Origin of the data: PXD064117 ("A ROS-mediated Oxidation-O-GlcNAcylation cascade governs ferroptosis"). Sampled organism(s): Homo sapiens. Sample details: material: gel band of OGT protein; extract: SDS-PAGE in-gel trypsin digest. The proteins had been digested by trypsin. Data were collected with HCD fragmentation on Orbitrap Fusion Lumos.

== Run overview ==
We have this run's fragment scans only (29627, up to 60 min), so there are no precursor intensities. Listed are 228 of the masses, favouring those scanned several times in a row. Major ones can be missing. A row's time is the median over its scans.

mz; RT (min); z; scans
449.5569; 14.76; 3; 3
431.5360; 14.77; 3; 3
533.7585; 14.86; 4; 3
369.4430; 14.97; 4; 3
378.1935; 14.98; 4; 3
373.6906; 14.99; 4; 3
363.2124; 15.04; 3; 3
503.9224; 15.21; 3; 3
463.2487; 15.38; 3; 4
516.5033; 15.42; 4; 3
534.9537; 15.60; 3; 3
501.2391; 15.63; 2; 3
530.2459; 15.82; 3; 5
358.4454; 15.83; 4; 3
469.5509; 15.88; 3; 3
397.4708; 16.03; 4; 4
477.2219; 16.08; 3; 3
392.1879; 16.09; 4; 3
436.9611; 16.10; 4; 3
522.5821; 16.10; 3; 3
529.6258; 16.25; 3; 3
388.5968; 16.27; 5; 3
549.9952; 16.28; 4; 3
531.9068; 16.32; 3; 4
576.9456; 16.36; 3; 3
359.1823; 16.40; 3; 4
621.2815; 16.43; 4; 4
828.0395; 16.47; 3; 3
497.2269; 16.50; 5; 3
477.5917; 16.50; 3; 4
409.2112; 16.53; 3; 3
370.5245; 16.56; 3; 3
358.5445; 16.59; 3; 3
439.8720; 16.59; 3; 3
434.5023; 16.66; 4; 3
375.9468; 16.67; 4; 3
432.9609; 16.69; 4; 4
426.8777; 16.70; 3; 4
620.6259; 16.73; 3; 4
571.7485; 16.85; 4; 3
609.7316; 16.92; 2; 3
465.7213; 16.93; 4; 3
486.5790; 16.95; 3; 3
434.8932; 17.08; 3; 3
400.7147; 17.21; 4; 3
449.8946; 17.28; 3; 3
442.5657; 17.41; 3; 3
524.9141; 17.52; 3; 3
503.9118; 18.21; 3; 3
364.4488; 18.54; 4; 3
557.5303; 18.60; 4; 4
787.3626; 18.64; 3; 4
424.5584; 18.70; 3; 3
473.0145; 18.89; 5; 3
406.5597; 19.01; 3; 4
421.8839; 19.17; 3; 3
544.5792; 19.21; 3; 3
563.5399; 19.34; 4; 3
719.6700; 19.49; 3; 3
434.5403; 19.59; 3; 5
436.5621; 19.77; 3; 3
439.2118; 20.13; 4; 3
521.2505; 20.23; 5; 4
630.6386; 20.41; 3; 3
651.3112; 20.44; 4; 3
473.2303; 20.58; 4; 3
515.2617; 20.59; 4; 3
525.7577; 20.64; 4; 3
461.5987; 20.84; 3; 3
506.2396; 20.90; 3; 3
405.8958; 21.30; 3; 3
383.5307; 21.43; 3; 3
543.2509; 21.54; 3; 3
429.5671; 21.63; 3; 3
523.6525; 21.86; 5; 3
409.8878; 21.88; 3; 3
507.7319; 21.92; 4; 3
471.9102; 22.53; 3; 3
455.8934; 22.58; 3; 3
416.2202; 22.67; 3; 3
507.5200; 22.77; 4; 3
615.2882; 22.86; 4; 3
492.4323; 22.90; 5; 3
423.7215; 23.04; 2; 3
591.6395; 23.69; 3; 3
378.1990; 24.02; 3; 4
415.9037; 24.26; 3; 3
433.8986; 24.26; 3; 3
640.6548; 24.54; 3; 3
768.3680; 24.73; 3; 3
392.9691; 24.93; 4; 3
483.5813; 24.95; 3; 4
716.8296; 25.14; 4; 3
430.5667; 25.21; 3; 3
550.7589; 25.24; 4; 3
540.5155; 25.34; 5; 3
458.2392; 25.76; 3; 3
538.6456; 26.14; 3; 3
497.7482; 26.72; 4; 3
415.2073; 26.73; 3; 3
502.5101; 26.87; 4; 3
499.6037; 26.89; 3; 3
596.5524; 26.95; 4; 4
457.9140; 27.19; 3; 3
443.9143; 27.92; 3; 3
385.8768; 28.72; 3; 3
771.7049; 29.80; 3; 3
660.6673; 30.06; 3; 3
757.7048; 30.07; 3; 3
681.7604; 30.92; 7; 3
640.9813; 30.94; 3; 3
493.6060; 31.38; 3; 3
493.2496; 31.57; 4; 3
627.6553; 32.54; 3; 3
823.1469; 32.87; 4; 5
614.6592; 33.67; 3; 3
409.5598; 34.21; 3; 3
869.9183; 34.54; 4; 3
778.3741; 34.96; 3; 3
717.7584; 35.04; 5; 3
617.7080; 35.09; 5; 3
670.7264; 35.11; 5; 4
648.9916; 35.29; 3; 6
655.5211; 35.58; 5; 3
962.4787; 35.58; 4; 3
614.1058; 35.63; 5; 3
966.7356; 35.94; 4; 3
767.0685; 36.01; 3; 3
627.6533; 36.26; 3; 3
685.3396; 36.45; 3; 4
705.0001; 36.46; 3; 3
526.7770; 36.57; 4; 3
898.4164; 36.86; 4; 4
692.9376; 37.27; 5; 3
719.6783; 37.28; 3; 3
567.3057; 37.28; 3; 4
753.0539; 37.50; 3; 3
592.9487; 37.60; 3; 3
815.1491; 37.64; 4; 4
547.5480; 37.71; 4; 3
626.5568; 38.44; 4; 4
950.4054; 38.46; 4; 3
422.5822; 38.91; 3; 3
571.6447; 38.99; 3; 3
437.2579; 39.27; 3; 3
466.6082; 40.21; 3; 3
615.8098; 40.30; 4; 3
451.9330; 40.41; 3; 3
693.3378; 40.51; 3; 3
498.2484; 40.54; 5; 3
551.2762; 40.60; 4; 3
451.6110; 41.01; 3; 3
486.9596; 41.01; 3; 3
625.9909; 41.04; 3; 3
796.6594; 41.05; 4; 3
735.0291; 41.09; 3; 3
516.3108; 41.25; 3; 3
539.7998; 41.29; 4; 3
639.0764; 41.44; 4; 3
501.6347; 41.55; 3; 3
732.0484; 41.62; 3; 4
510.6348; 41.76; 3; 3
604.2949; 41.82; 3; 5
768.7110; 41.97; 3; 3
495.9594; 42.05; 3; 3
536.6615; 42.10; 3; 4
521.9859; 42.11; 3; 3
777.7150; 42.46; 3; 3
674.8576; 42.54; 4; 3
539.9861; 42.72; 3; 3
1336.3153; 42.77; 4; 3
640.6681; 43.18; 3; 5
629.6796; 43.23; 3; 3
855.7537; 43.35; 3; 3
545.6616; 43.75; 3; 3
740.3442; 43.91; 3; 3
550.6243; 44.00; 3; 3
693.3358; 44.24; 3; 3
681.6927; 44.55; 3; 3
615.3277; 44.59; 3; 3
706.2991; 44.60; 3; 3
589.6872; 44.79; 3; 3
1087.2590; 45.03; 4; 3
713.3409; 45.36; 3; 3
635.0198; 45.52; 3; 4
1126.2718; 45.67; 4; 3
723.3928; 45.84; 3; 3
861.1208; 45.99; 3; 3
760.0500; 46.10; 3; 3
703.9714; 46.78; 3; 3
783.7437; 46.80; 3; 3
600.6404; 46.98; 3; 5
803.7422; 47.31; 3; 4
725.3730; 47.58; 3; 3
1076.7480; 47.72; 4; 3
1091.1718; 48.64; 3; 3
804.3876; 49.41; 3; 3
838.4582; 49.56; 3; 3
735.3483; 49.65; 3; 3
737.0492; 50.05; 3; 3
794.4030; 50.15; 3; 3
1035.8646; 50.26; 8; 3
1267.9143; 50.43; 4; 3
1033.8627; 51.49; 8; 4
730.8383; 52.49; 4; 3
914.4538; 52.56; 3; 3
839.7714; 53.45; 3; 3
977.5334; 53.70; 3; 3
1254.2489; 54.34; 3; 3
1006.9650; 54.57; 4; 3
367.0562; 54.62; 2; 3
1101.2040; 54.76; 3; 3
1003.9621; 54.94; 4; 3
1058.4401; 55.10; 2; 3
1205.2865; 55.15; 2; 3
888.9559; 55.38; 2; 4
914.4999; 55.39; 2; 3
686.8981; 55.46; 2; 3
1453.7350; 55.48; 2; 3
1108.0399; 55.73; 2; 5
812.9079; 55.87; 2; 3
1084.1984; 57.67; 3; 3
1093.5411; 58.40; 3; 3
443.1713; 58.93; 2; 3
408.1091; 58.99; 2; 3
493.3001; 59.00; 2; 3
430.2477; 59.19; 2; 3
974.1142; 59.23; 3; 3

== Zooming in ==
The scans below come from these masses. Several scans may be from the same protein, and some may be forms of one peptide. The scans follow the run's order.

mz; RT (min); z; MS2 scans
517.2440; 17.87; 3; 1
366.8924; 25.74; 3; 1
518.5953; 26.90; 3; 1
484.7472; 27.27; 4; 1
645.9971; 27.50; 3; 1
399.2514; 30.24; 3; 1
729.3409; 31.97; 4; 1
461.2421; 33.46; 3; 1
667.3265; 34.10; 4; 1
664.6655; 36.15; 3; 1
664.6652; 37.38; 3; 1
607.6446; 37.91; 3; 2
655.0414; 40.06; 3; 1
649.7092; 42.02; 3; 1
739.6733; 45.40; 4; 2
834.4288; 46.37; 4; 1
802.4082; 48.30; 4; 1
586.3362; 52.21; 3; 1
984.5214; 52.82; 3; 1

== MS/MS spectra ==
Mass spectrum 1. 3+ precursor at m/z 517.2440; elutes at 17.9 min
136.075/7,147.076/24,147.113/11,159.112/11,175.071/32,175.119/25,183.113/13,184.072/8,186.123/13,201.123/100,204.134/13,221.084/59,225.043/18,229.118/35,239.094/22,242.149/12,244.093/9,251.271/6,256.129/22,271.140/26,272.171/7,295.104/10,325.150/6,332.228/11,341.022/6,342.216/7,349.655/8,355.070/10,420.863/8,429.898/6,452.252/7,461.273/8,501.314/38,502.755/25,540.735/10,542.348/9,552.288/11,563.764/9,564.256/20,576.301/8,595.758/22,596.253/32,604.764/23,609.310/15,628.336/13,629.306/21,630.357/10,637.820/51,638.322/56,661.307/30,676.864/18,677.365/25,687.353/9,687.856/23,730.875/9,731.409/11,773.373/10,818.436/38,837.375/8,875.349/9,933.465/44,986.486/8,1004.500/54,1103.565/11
Sequence: DLIQDQNM(+15.99)DEKGK
Confidence in the match: high
Fragment annotation: y1 at 147.11, y2-H2O at 186.12, a2 at 201.12, y2 at 204.13, b2 at 229.12, y3 at 332.23, b4-H2O at 452.25, y4 at 461.27, y9 2+ at 540.74, y5 at 576.30, y10-H2O 2+ at 595.76, y10-NH3 2+ at 596.25, y10 2+ at 604.76, y11-CH4SO 2+ at 629.31, y11 2+ at 661.31, y7-CH4SO at 773.37, y7 at 837.38

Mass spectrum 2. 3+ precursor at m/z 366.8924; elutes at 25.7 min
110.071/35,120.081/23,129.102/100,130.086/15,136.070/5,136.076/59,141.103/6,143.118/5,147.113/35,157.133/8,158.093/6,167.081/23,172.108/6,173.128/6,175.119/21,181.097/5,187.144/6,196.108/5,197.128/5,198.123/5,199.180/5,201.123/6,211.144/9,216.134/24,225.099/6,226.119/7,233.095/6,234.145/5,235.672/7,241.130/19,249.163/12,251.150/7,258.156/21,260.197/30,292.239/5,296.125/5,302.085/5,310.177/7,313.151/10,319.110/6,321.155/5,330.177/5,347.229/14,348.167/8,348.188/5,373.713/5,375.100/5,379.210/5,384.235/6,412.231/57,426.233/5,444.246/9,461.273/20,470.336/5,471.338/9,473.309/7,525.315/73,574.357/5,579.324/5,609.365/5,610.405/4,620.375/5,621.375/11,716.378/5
Sequence: TRPGLLNSKL
Confidence in the match: high
Fragment annotation: b2-NH3 at 241.13, b2 at 258.16, y2 at 260.20, internal NSK at 330.18, y3 at 347.23, a4 at 384.24, b4 at 412.23, y4-NH3 at 444.25, y4 at 461.27, b5 at 525.32, y5 at 574.36, b6-NH3 at 621.38

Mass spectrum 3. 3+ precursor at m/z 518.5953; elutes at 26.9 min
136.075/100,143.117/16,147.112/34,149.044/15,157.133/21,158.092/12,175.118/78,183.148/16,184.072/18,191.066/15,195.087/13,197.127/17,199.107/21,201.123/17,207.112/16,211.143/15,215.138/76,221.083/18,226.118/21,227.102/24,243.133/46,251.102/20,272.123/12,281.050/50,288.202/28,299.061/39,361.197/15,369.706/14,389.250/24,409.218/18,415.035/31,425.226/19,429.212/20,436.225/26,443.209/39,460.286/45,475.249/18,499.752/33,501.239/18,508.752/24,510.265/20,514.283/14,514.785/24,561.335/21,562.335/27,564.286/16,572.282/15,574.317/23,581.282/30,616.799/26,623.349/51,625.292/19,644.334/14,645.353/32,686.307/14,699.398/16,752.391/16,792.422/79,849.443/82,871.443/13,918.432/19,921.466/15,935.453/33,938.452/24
Sequence: KMPQSMPEYALTR isolated at M+2
Confidence in the match: high
Fragment annotation: imm(Y) at 136.08, y1-NH3 at 158.09, y1 at 175.12, b4 2+ at 243.13, y3 at 389.25, y7 2+ at 425.23, y4 at 460.29, b5 at 572.28, y5 at 623.35, y6 at 752.39, y7 at 849.44

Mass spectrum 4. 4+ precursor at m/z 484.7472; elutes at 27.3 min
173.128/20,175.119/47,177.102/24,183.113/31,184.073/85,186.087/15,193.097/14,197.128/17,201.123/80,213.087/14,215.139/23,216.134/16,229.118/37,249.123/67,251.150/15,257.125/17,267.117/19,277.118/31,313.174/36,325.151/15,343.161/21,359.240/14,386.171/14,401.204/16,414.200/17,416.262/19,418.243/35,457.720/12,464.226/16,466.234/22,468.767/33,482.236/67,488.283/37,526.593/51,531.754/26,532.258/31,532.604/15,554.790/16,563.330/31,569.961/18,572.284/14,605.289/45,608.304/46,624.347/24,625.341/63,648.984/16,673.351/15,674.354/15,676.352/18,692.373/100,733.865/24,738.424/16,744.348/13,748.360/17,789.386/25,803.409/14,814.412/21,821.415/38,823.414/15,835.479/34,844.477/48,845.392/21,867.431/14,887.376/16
Sequence: LDIQDKDGDTPLHEALR
Confidence in the match: fairly high
Fragment annotation: y1 at 175.12, a2 at 201.12, b2 at 229.12, y5 2+ at 313.17, y3 at 359.24, y7 2+ at 418.24, y8 2+ at 468.77, y4 at 488.28, y10 2+ at 554.79, y15 3+ at 569.96, y16 3+ at 608.30, y5 at 625.34, y12 2+ at 676.35, y13 2+ at 733.87, y6 at 738.42, y7 at 835.48

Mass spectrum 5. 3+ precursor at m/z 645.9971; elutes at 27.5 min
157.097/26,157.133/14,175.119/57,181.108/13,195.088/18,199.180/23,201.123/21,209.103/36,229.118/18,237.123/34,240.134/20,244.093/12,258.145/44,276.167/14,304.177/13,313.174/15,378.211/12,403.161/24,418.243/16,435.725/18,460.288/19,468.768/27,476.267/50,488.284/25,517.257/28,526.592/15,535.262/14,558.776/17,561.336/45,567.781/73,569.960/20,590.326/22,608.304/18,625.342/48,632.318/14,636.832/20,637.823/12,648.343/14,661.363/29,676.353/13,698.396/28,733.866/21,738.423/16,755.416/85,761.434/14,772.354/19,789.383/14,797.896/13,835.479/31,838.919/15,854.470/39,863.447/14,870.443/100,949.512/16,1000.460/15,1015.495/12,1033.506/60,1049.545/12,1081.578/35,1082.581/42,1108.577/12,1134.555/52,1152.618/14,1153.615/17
Same neutral mass as scan 4, at another charge and at about the same time. Recurring here: that scan's y6, y7, y7 2+, y8 2+, y12 2+, y13 2+, y15 3+ and y16 3+.
Sequence: LDIQDKDGDTPLHEALR
Confidence in the match: high
Fragment annotation: y1 at 175.12, a2 at 201.12, b2 at 229.12, y5 2+ at 313.17, y7 2+ at 418.24, y8 2+ at 468.77, y4 at 488.28, y15 3+ at 569.96, y16 3+ at 608.30, y5 at 625.34, internal PLHEAL at 661.36, y12 2+ at 676.35, y13 2+ at 733.87, y6 at 738.42, b14 2+ at 789.38, y14 2+ at 797.90, y7 at 835.48, b9 at 1000.46, y10 at 1108.58

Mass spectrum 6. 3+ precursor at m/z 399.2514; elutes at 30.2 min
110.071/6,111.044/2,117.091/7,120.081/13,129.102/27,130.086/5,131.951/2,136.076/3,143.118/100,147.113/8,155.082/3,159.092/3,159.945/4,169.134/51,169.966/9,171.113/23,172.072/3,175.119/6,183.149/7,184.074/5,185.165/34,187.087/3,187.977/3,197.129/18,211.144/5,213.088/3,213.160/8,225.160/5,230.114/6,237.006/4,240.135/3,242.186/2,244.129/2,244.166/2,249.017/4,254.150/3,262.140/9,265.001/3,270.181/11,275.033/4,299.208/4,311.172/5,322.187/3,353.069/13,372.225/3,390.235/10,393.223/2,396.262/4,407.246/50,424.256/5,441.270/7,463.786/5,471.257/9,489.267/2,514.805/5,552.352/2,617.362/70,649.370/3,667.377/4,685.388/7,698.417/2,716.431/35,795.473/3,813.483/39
Sequence: GLVLPVGGIKDK
Confidence in the match: high
Fragment annotation: y1-H2O at 129.10, y1-NH3 at 130.09, a2 at 143.12, y1 at 147.11, internal PV-CO at 169.13, b2 at 171.11, internal LP-CO at 183.15, internal LV-CO at 185.17, internal PV at 197.13, internal LP at 211.14, internal LV at 213.16, a3 at 242.19, y2-H2O at 244.13, internal PVG at 254.15, y2 at 262.14, b3 at 270.18, internal GIK at 299.21, internal PVGG at 311.17, y3-H2O at 372.23, y3 at 390.24, y8 2+ at 407.25, internal PVGGI at 424.26, y9 2+ at 463.79, internal PVGGIK at 552.35, y6 at 617.36, y7-H2O at 698.42, y7 at 716.43, y8-H2O at 795.47, y8 at 813.48

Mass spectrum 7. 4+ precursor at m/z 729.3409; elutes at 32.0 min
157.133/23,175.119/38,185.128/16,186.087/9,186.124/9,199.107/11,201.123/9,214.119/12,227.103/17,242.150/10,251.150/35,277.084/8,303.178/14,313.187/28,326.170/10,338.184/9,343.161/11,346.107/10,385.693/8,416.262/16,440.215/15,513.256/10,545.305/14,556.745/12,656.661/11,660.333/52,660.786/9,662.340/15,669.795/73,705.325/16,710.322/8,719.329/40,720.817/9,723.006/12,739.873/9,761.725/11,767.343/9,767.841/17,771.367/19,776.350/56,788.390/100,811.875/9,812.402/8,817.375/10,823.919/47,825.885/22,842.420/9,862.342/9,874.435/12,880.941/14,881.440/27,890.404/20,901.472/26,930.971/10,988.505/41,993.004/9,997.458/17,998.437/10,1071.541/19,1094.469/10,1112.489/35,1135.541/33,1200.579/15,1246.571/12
Sequence: LHSSKGEEEDPEVNVEM(+15.99)SLQDEIQR
Confidence in the match: high
Fragment annotation: y1 at 175.12, internal KG at 186.12, internal PE-CO at 199.11, internal SL at 201.12, internal VN at 214.12, internal PE at 227.10, internal LQ at 242.15, b2 at 251.15, internal EM(+15.99) at 277.08, y2 at 303.18, internal VNV at 313.19, internal PEV at 326.17, b3 at 338.18, internal EVN at 343.16, y6-H2O 2+ at 385.69, y3 at 416.26, internal PEVN at 440.22, y4 at 545.31, b10 2+ at 556.75, y5 at 660.33, b12-H2O 2+ at 660.79, b12 2+ at 669.80, b13-H2O 2+ at 710.32, b13 2+ at 719.33, b14-H2O 2+ at 767.34, b14-NH3 2+ at 767.84, y6-NH3 at 771.37, b14 2+ at 776.35, y6 at 788.39, b15-NH3 2+ at 817.38, b15 2+ at 825.89, b16 2+ at 890.40, y7 at 901.47, y8 at 988.51, b9 at 997.46, b18-H2O 2+ at 998.44, y9-CH4SO at 1071.54, b10-H2O at 1094.47, b10 at 1112.49, y9 at 1135.54, y10-CH4SO at 1200.58, y10-H2O at 1246.57

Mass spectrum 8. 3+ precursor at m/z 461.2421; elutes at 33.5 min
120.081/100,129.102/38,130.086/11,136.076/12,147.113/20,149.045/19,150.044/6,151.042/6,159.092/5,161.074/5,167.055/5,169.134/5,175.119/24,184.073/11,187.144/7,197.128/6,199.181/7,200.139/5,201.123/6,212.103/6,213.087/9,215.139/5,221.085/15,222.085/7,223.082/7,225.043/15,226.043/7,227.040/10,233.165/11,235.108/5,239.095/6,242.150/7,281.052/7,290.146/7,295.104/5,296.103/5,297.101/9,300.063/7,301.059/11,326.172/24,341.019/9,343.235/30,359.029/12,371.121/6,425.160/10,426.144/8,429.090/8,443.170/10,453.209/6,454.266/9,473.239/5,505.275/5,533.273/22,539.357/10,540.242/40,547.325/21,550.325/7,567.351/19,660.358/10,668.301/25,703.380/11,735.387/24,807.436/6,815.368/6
Sequence: KLPDIFQSYDR
Confidence in the match: high
Fragment annotation: imm(F) at 120.08, imm(Y) at 136.08, y1 at 175.12, y2 at 290.15, internal LPD at 326.17, y3 at 453.21, b4 at 454.27, internal PDIF at 473.24, a5 at 539.36, y4 at 540.24, b5-NH3 at 550.33, b5 at 567.35, y5 at 668.30, y6 at 815.37
Further peaks fit a co-eluting peptide: KFGEAIGMGFPVK/3 at m/z 460.92, with y1 at 147.11, y3 at 343.24, b5 at 533.27, y5 at 547.33, b7 at 703.38, y7 at 735.39

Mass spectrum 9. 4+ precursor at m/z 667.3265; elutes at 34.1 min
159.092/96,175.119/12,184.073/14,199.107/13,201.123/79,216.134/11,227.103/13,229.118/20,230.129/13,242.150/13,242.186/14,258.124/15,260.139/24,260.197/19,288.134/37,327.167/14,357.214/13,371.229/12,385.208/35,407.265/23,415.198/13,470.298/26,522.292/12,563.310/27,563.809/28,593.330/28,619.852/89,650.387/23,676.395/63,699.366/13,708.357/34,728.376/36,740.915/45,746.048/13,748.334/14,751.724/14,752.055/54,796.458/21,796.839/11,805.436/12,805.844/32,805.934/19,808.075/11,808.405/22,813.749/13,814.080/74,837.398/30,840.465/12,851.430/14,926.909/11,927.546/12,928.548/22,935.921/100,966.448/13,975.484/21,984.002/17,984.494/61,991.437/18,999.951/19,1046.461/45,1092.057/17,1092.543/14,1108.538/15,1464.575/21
Sequence: IKEVPTQFLDRDEEEEDADFLK
Confidence in the match: high
Fragment annotation: b2 at 242.19, y2 at 260.20, internal PTQ at 327.17, internal KEV at 357.21, b3 at 371.23, y3 at 407.27, b4 at 470.30, y4 at 522.29, y5 at 593.33, b6-H2O at 650.39, y6 at 708.36, y12 2+ at 748.33, b7 at 796.46, y13-H2O 2+ at 796.84, y13 2+ at 805.84, y7 at 837.40, y15-H2O 2+ at 926.91, y15 2+ at 935.92, y8 at 966.45, y16-NH3 2+ at 991.44, y16 2+ at 999.95

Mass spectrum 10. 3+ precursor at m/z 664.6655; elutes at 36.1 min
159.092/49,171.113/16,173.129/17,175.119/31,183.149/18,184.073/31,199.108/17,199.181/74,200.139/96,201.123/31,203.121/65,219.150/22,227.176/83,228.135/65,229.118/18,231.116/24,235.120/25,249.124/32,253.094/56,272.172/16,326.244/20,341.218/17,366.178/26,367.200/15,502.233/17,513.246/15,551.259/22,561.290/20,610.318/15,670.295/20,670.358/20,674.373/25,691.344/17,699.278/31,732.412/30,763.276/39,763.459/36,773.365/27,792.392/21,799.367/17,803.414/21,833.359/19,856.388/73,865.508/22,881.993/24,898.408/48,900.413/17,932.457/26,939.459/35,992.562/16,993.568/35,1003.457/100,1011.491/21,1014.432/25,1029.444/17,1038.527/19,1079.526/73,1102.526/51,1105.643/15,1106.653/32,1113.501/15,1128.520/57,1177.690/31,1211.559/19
Sequence: DHLMLYPYHLSDIM(+15.99)VK isolated at M+1
Confidence in the match: very low
Fragment annotation: b2 at 253.09, b3 at 366.18, y9 2+ at 561.29, y11 2+ at 691.34, b6 at 773.37

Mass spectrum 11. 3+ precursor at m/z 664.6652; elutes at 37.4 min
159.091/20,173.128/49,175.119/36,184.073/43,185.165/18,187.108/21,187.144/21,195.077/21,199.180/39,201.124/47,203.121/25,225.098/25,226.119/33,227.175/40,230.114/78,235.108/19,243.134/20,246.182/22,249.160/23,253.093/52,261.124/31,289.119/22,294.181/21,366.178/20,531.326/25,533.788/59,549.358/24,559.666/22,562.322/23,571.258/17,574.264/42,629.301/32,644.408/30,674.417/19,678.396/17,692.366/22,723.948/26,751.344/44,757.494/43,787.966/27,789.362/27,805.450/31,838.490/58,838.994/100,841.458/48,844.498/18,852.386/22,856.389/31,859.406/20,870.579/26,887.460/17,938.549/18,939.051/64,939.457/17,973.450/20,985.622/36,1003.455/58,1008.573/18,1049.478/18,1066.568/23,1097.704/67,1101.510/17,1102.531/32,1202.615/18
Sequence: DHLM(+15.99)LYPYHLSDIMVK isolated at M+1
Confidence in the match: fairly high
Fragment annotation: a2 at 225.10, y2 at 246.18, b2 at 253.09, b3 at 366.18, y6 at 692.37, b12 2+ at 751.34, b6 at 789.36, y7 at 805.45, b8 at 1049.48, y10 at 1202.62

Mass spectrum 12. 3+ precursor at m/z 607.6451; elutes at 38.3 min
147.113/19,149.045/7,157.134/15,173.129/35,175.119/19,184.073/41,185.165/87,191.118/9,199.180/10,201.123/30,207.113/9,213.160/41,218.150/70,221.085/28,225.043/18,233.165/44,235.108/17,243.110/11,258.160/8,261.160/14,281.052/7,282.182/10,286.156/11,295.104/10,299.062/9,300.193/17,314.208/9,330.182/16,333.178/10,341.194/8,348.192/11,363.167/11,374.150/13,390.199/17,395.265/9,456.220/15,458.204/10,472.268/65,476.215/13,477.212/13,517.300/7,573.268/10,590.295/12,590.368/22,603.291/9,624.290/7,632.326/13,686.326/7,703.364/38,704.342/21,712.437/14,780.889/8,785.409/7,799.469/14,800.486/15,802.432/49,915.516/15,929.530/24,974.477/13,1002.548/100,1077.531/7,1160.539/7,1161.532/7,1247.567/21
Sequence: IFSLLSGEGNVTFN(+0.98)GHK
Confidence in the match: high
Fragment annotation: y1 at 147.11, a2 at 233.17, b2 at 261.16, b3-H2O at 330.18, y3 at 341.19, b3 at 348.19, y4 at 456.22, y5 at 603.29, y12 2+ at 624.29, y6-H2O at 686.33, y6 at 704.34, y15 2+ at 780.89, y9 at 974.48, y11 at 1160.54, y12 at 1247.57

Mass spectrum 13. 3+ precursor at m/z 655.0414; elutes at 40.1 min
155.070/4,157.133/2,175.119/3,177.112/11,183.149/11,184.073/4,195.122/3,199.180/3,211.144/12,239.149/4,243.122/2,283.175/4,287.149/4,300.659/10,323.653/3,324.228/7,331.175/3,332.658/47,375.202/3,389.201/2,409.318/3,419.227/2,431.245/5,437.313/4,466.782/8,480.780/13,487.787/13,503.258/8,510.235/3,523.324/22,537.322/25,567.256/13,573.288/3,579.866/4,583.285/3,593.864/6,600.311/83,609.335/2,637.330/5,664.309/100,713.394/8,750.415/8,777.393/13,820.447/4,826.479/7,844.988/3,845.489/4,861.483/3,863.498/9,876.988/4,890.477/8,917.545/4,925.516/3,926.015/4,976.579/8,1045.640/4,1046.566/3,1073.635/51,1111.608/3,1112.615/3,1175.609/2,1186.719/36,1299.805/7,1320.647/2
Sequence: LPLLLTHEGVLLPGSTM(+15.99)R
Confidence in the match: high
Fragment annotation: y1 at 175.12, a2 at 183.15, b2 at 211.14, y6-CH4SO 2+ at 300.66, y6-H2O 2+ at 323.65, b3 at 324.23, y6 2+ at 332.66, y7 2+ at 389.20, a4 at 409.32, b4 at 437.31, b9 2+ at 487.79, y5-CH4SO at 503.26, y4 at 510.24, b10 2+ at 537.32, y5 at 567.26, b11 2+ at 593.86, y6-CH4SO at 600.31, y6 at 664.31, y7-CH4SO at 713.39, y7 at 777.39, y15 2+ at 820.45, y8-CH4SO at 826.48, y16-CH4SO 2+ at 844.99, y16-CH4SO 2+ iso1 at 845.49, y16 2+ at 876.99, y8 at 890.48, b8 at 917.55, y17 2+ at 925.52, y17 2+ iso1 at 926.02, a10 at 1045.64, y10 at 1046.57, b10 at 1073.64, y11-CH4SO at 1111.61, y11-CH4SO iso1 at 1112.62, y11 at 1175.61, b11 at 1186.72, b12 at 1299.81

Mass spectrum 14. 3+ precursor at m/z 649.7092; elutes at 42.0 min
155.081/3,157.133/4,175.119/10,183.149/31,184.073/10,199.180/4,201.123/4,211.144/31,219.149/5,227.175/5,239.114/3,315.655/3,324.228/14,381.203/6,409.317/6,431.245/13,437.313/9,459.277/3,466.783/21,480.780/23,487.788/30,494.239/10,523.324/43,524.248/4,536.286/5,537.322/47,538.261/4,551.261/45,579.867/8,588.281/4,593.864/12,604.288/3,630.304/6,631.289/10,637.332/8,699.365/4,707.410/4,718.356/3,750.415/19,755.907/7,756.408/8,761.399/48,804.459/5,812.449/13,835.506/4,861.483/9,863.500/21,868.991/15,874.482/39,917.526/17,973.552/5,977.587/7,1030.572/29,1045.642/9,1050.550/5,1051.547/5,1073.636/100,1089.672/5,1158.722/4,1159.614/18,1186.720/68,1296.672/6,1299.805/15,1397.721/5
Compared with scan 13, this peptide measures about 16.00 Da lighter. The peaks in common include that scan's b4, b9 2+, b10, b10 2+, b11, b11 2+, b12 and y1. Shifted by that mass, divided by the ion's charge: that scan's y4 to 494.24, y5 to 551.26, y7 to 761.40, y7 2+ to 381.20, y8 to 874.48.
Sequence: LPLLLTHEGVLLPGSTMR
Confidence in the match: high
Fragment annotation: internal PG at 155.08, y1 at 175.12, a2 at 183.15, internal LL-CO at 199.18, b2 at 211.14, internal LL at 227.18, internal TH at 239.11, y6-H2O 2+ at 315.66, b3 at 324.23, y7 2+ at 381.20, a4 at 409.32, b4 at 437.31, b8 2+ at 459.28, b9 2+ at 487.79, y4 at 494.24, b10 2+ at 537.32, y5 at 551.26, b11 2+ at 593.86, y6-H2O at 630.30, y6-NH3 at 631.29, y13 2+ at 699.37, y14 2+ at 755.91, y14 2+ iso1 at 756.41, y7 at 761.40, y15 2+ at 812.45, y16 2+ at 868.99, y8 at 874.48, y9 at 973.55, y10 at 1030.57, a10 at 1045.64, b10 at 1073.64, a11 at 1158.72, y11 at 1159.61, b11 at 1186.72, y12 at 1296.67, b12 at 1299.81, y13 at 1397.72

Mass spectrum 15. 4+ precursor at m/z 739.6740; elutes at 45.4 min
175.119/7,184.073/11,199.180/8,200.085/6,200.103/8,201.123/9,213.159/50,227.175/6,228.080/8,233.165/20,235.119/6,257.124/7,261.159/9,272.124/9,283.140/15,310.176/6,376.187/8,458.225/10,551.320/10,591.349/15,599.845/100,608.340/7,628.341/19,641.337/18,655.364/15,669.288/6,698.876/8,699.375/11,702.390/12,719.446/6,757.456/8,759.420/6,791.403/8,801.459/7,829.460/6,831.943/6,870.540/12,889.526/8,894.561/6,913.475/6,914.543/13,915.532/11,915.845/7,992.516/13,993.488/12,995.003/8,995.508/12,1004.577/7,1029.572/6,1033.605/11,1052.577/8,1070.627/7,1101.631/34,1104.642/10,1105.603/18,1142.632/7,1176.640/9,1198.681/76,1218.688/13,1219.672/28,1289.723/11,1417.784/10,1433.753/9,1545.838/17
Sequence: VLLFSLPHPEALLAQQPPDAVKPAIYK
Confidence in the match: fairly high
Fragment annotation: b2 at 213.16, y2 at 310.18, y10 2+ at 551.32, y5 at 591.35, y11 2+ at 599.85, internal PPDAVK at 608.34, y12-NH3 2+ at 655.36, y6 at 719.45, b8-H2O at 889.53, y10 at 1101.63, y11 at 1198.68

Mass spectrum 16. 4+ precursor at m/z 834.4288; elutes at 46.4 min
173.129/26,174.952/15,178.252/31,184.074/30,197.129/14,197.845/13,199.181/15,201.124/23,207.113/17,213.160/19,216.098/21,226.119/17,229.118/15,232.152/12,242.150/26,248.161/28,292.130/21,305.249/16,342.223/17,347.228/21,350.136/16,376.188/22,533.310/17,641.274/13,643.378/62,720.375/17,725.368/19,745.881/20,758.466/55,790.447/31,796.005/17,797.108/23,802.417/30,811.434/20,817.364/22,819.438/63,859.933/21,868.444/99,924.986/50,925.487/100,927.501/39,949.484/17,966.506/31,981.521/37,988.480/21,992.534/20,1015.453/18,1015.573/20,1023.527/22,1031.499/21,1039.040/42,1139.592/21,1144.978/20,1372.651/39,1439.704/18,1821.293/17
Sequence: KYQLTNAFGSFDLLDNTDIHLHFPAGAVTK isolated at M+1
Confidence in the match: fairly high
Fragment annotation: y4-NH3 2+ at 201.12, internal TN at 216.10, internal PAG at 226.12, internal DL at 229.12, internal QL at 242.15, y2 at 248.16, internal YQ at 292.13, y3 at 347.23, internal SFD at 350.14, internal FDL at 376.19, b4 at 533.31, y7 at 643.38, y8 at 790.45, b7-NH3 at 802.42, b7 at 819.44, y16-NH3 2+ at 859.93, y16 2+ at 868.44, y17 2+ at 924.99, y17 2+ iso1 at 925.49, y9 at 927.50, b8-NH3 at 949.48, b8 at 966.51, y18 2+ at 981.52, b9 at 1023.53, y19 2+ at 1039.04, b12 at 1372.65

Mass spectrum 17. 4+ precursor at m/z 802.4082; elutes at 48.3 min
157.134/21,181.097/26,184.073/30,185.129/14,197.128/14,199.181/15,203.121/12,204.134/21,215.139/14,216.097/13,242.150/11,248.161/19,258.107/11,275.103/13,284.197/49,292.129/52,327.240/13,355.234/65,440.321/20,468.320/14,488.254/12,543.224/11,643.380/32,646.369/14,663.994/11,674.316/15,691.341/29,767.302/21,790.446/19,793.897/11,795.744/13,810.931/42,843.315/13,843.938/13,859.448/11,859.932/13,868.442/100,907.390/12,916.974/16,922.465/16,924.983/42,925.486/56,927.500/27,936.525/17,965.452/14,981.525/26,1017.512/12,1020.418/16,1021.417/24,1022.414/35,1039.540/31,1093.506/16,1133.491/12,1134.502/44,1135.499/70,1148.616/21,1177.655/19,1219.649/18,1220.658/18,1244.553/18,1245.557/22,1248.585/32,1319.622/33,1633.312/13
Sequence: YQLTNAFGSFDLLDNTDIHLHFPAGAVTK isolated at M+1
Confidence in the match: fairly high
Fragment annotation: y2 at 248.16, b2-NH3 at 275.10, b2 at 292.13, b4-H2O at 488.25, y7 at 643.38, b6-NH3 at 674.32, b6 at 691.34, y8 at 790.45, y15 2+ at 810.93, y16-NH3 2+ at 859.93, y16 2+ at 868.44, y17 2+ at 924.98, y17 2+ iso1 at 925.49, y9 at 927.50, y18 2+ at 981.53, y11 at 1177.66, b11 at 1244.55, b11 iso1 at 1245.56

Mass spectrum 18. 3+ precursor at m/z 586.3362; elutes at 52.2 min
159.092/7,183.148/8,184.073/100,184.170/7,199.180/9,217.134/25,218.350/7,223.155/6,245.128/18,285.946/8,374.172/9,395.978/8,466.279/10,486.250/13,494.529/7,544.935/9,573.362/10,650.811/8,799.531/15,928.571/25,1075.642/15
Sequence: EARPSRMEVVSILLR isolated at M+1
Confidence in the match: low
Fragment annotation: y7 at 799.53, y8 at 928.57

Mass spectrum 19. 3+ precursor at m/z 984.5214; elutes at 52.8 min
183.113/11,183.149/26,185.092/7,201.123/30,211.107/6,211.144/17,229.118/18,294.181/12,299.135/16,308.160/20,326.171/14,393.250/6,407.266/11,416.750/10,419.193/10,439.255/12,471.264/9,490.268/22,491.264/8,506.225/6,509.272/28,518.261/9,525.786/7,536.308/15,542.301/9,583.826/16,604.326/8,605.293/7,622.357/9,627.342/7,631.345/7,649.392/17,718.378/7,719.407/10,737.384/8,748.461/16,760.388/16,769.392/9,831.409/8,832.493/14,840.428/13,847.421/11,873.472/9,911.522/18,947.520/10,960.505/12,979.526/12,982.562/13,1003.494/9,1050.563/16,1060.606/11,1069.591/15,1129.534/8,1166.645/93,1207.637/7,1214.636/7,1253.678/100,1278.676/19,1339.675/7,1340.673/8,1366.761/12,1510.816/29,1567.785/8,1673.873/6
Sequence: EVPLPSNPILM(+15.99)AYGSISPSAYVLEIFK
Confidence in the match: high
Fragment annotation: internal PL-CO at 183.15, internal PS at 185.09, a2 at 201.12, b2-H2O at 211.11, internal PL at 211.14, b2 at 229.12, y2 at 294.18, internal PSN at 299.14, b3-H2O at 308.16, b3 at 326.17, y3 at 407.27, internal PSAY at 419.19, b4 at 439.26, internal PILM(+15.99) at 471.26, internal PLPSN at 509.27, internal PSAYV at 518.26, b5 at 536.31, internal PILM(+15.99)A at 542.30, y10 2+ at 583.83, internal PSNPIL at 622.36, y11 2+ at 627.34, internal PSAYVL at 631.35, y5 at 649.39, b7 at 737.38, y6 at 748.46, y7 at 911.52, b9 at 947.52, y8 at 982.56, y19-H2O 2+ at 1050.56, b10 at 1060.61, y9 at 1069.59, y10 at 1166.65, b11 at 1207.64, y11 at 1253.68, b12 at 1278.68, y12 at 1366.76, y14 at 1510.82, b15-H2O at 1567.79, y15 at 1673.87

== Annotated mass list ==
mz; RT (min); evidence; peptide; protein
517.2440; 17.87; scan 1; DLIQDQNM(+15.99)DEKGK; PNN
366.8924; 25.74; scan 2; TRPGLLNSKL; LONP2
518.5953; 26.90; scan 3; KMPQSMPEYALTR isolated at M+2; LONP2
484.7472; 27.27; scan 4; LDIQDKDGDTPLHEALR; MIB1
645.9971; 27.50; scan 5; LDIQDKDGDTPLHEALR; MIB1
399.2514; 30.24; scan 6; GLVLPVGGIKDK; LONP2
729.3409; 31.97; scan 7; LHSSKGEEEDPEVNVEM(+15.99)SLQDEIQR; WDR3
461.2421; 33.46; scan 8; KLPDIFQSYDR; FAM91A1 (or a close relative)
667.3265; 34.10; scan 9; IKEVPTQFLDRDEEEEDADFLK; DDX10
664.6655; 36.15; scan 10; DHLMLYPYHLSDIM(+15.99)VK isolated at M+1 (only a guess); FAM91A1, if the peptide is right
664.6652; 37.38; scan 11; DHLM(+15.99)LYPYHLSDIMVK isolated at M+1; FAM91A1
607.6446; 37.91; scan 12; IFSLLSGEGNVTFN(+0.98)GHK; WDR3
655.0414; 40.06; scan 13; LPLLLTHEGVLLPGSTM(+15.99)R; LONP2
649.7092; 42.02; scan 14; LPLLLTHEGVLLPGSTMR; LONP2
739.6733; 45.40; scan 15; VLLFSLPHPEALLAQQPPDAVKPAIYK; GTF3C2
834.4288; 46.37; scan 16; KYQLTNAFGSFDLLDNTDIHLHFPAGAVTK isolated at M+1; LONP2
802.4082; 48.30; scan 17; YQLTNAFGSFDLLDNTDIHLHFPAGAVTK isolated at M+1; LONP2
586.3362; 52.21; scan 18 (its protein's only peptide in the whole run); EARPSRMEVVSILLR isolated at M+1 (uncertain); PLEKHH1, if the peptide is right (rests on one peptide)
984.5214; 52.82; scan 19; EVPLPSNPILM(+15.99)AYGSISPSAYVLEIFK; WDR3

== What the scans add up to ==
- Scans 2, 3, 6, 13, 14, 16 and 17: 6 peptides of Lon protease homolog 2, peroxisomal (LONP2, Q86WA8). These scans cover residues 13-30, 299-311, 710-739, 775-786 and 843-852 of its 852 residues.
- Scans 7, 12 and 19: 3 peptides of WD repeat-containing protein 3 (WDR3, Q9UNX4). These scans cover residues 91-107, 331-355 and 787-813 of its 943 residues.
- Scans 8 and 11: 2 peptides of Protein FAM91A1 (FAM91A1, Q658Y4). These scans cover residues 73-88 and 559-569 of its 838 residues. 1 of the peptides could also come from a close relative. Scan 10 may belong here too.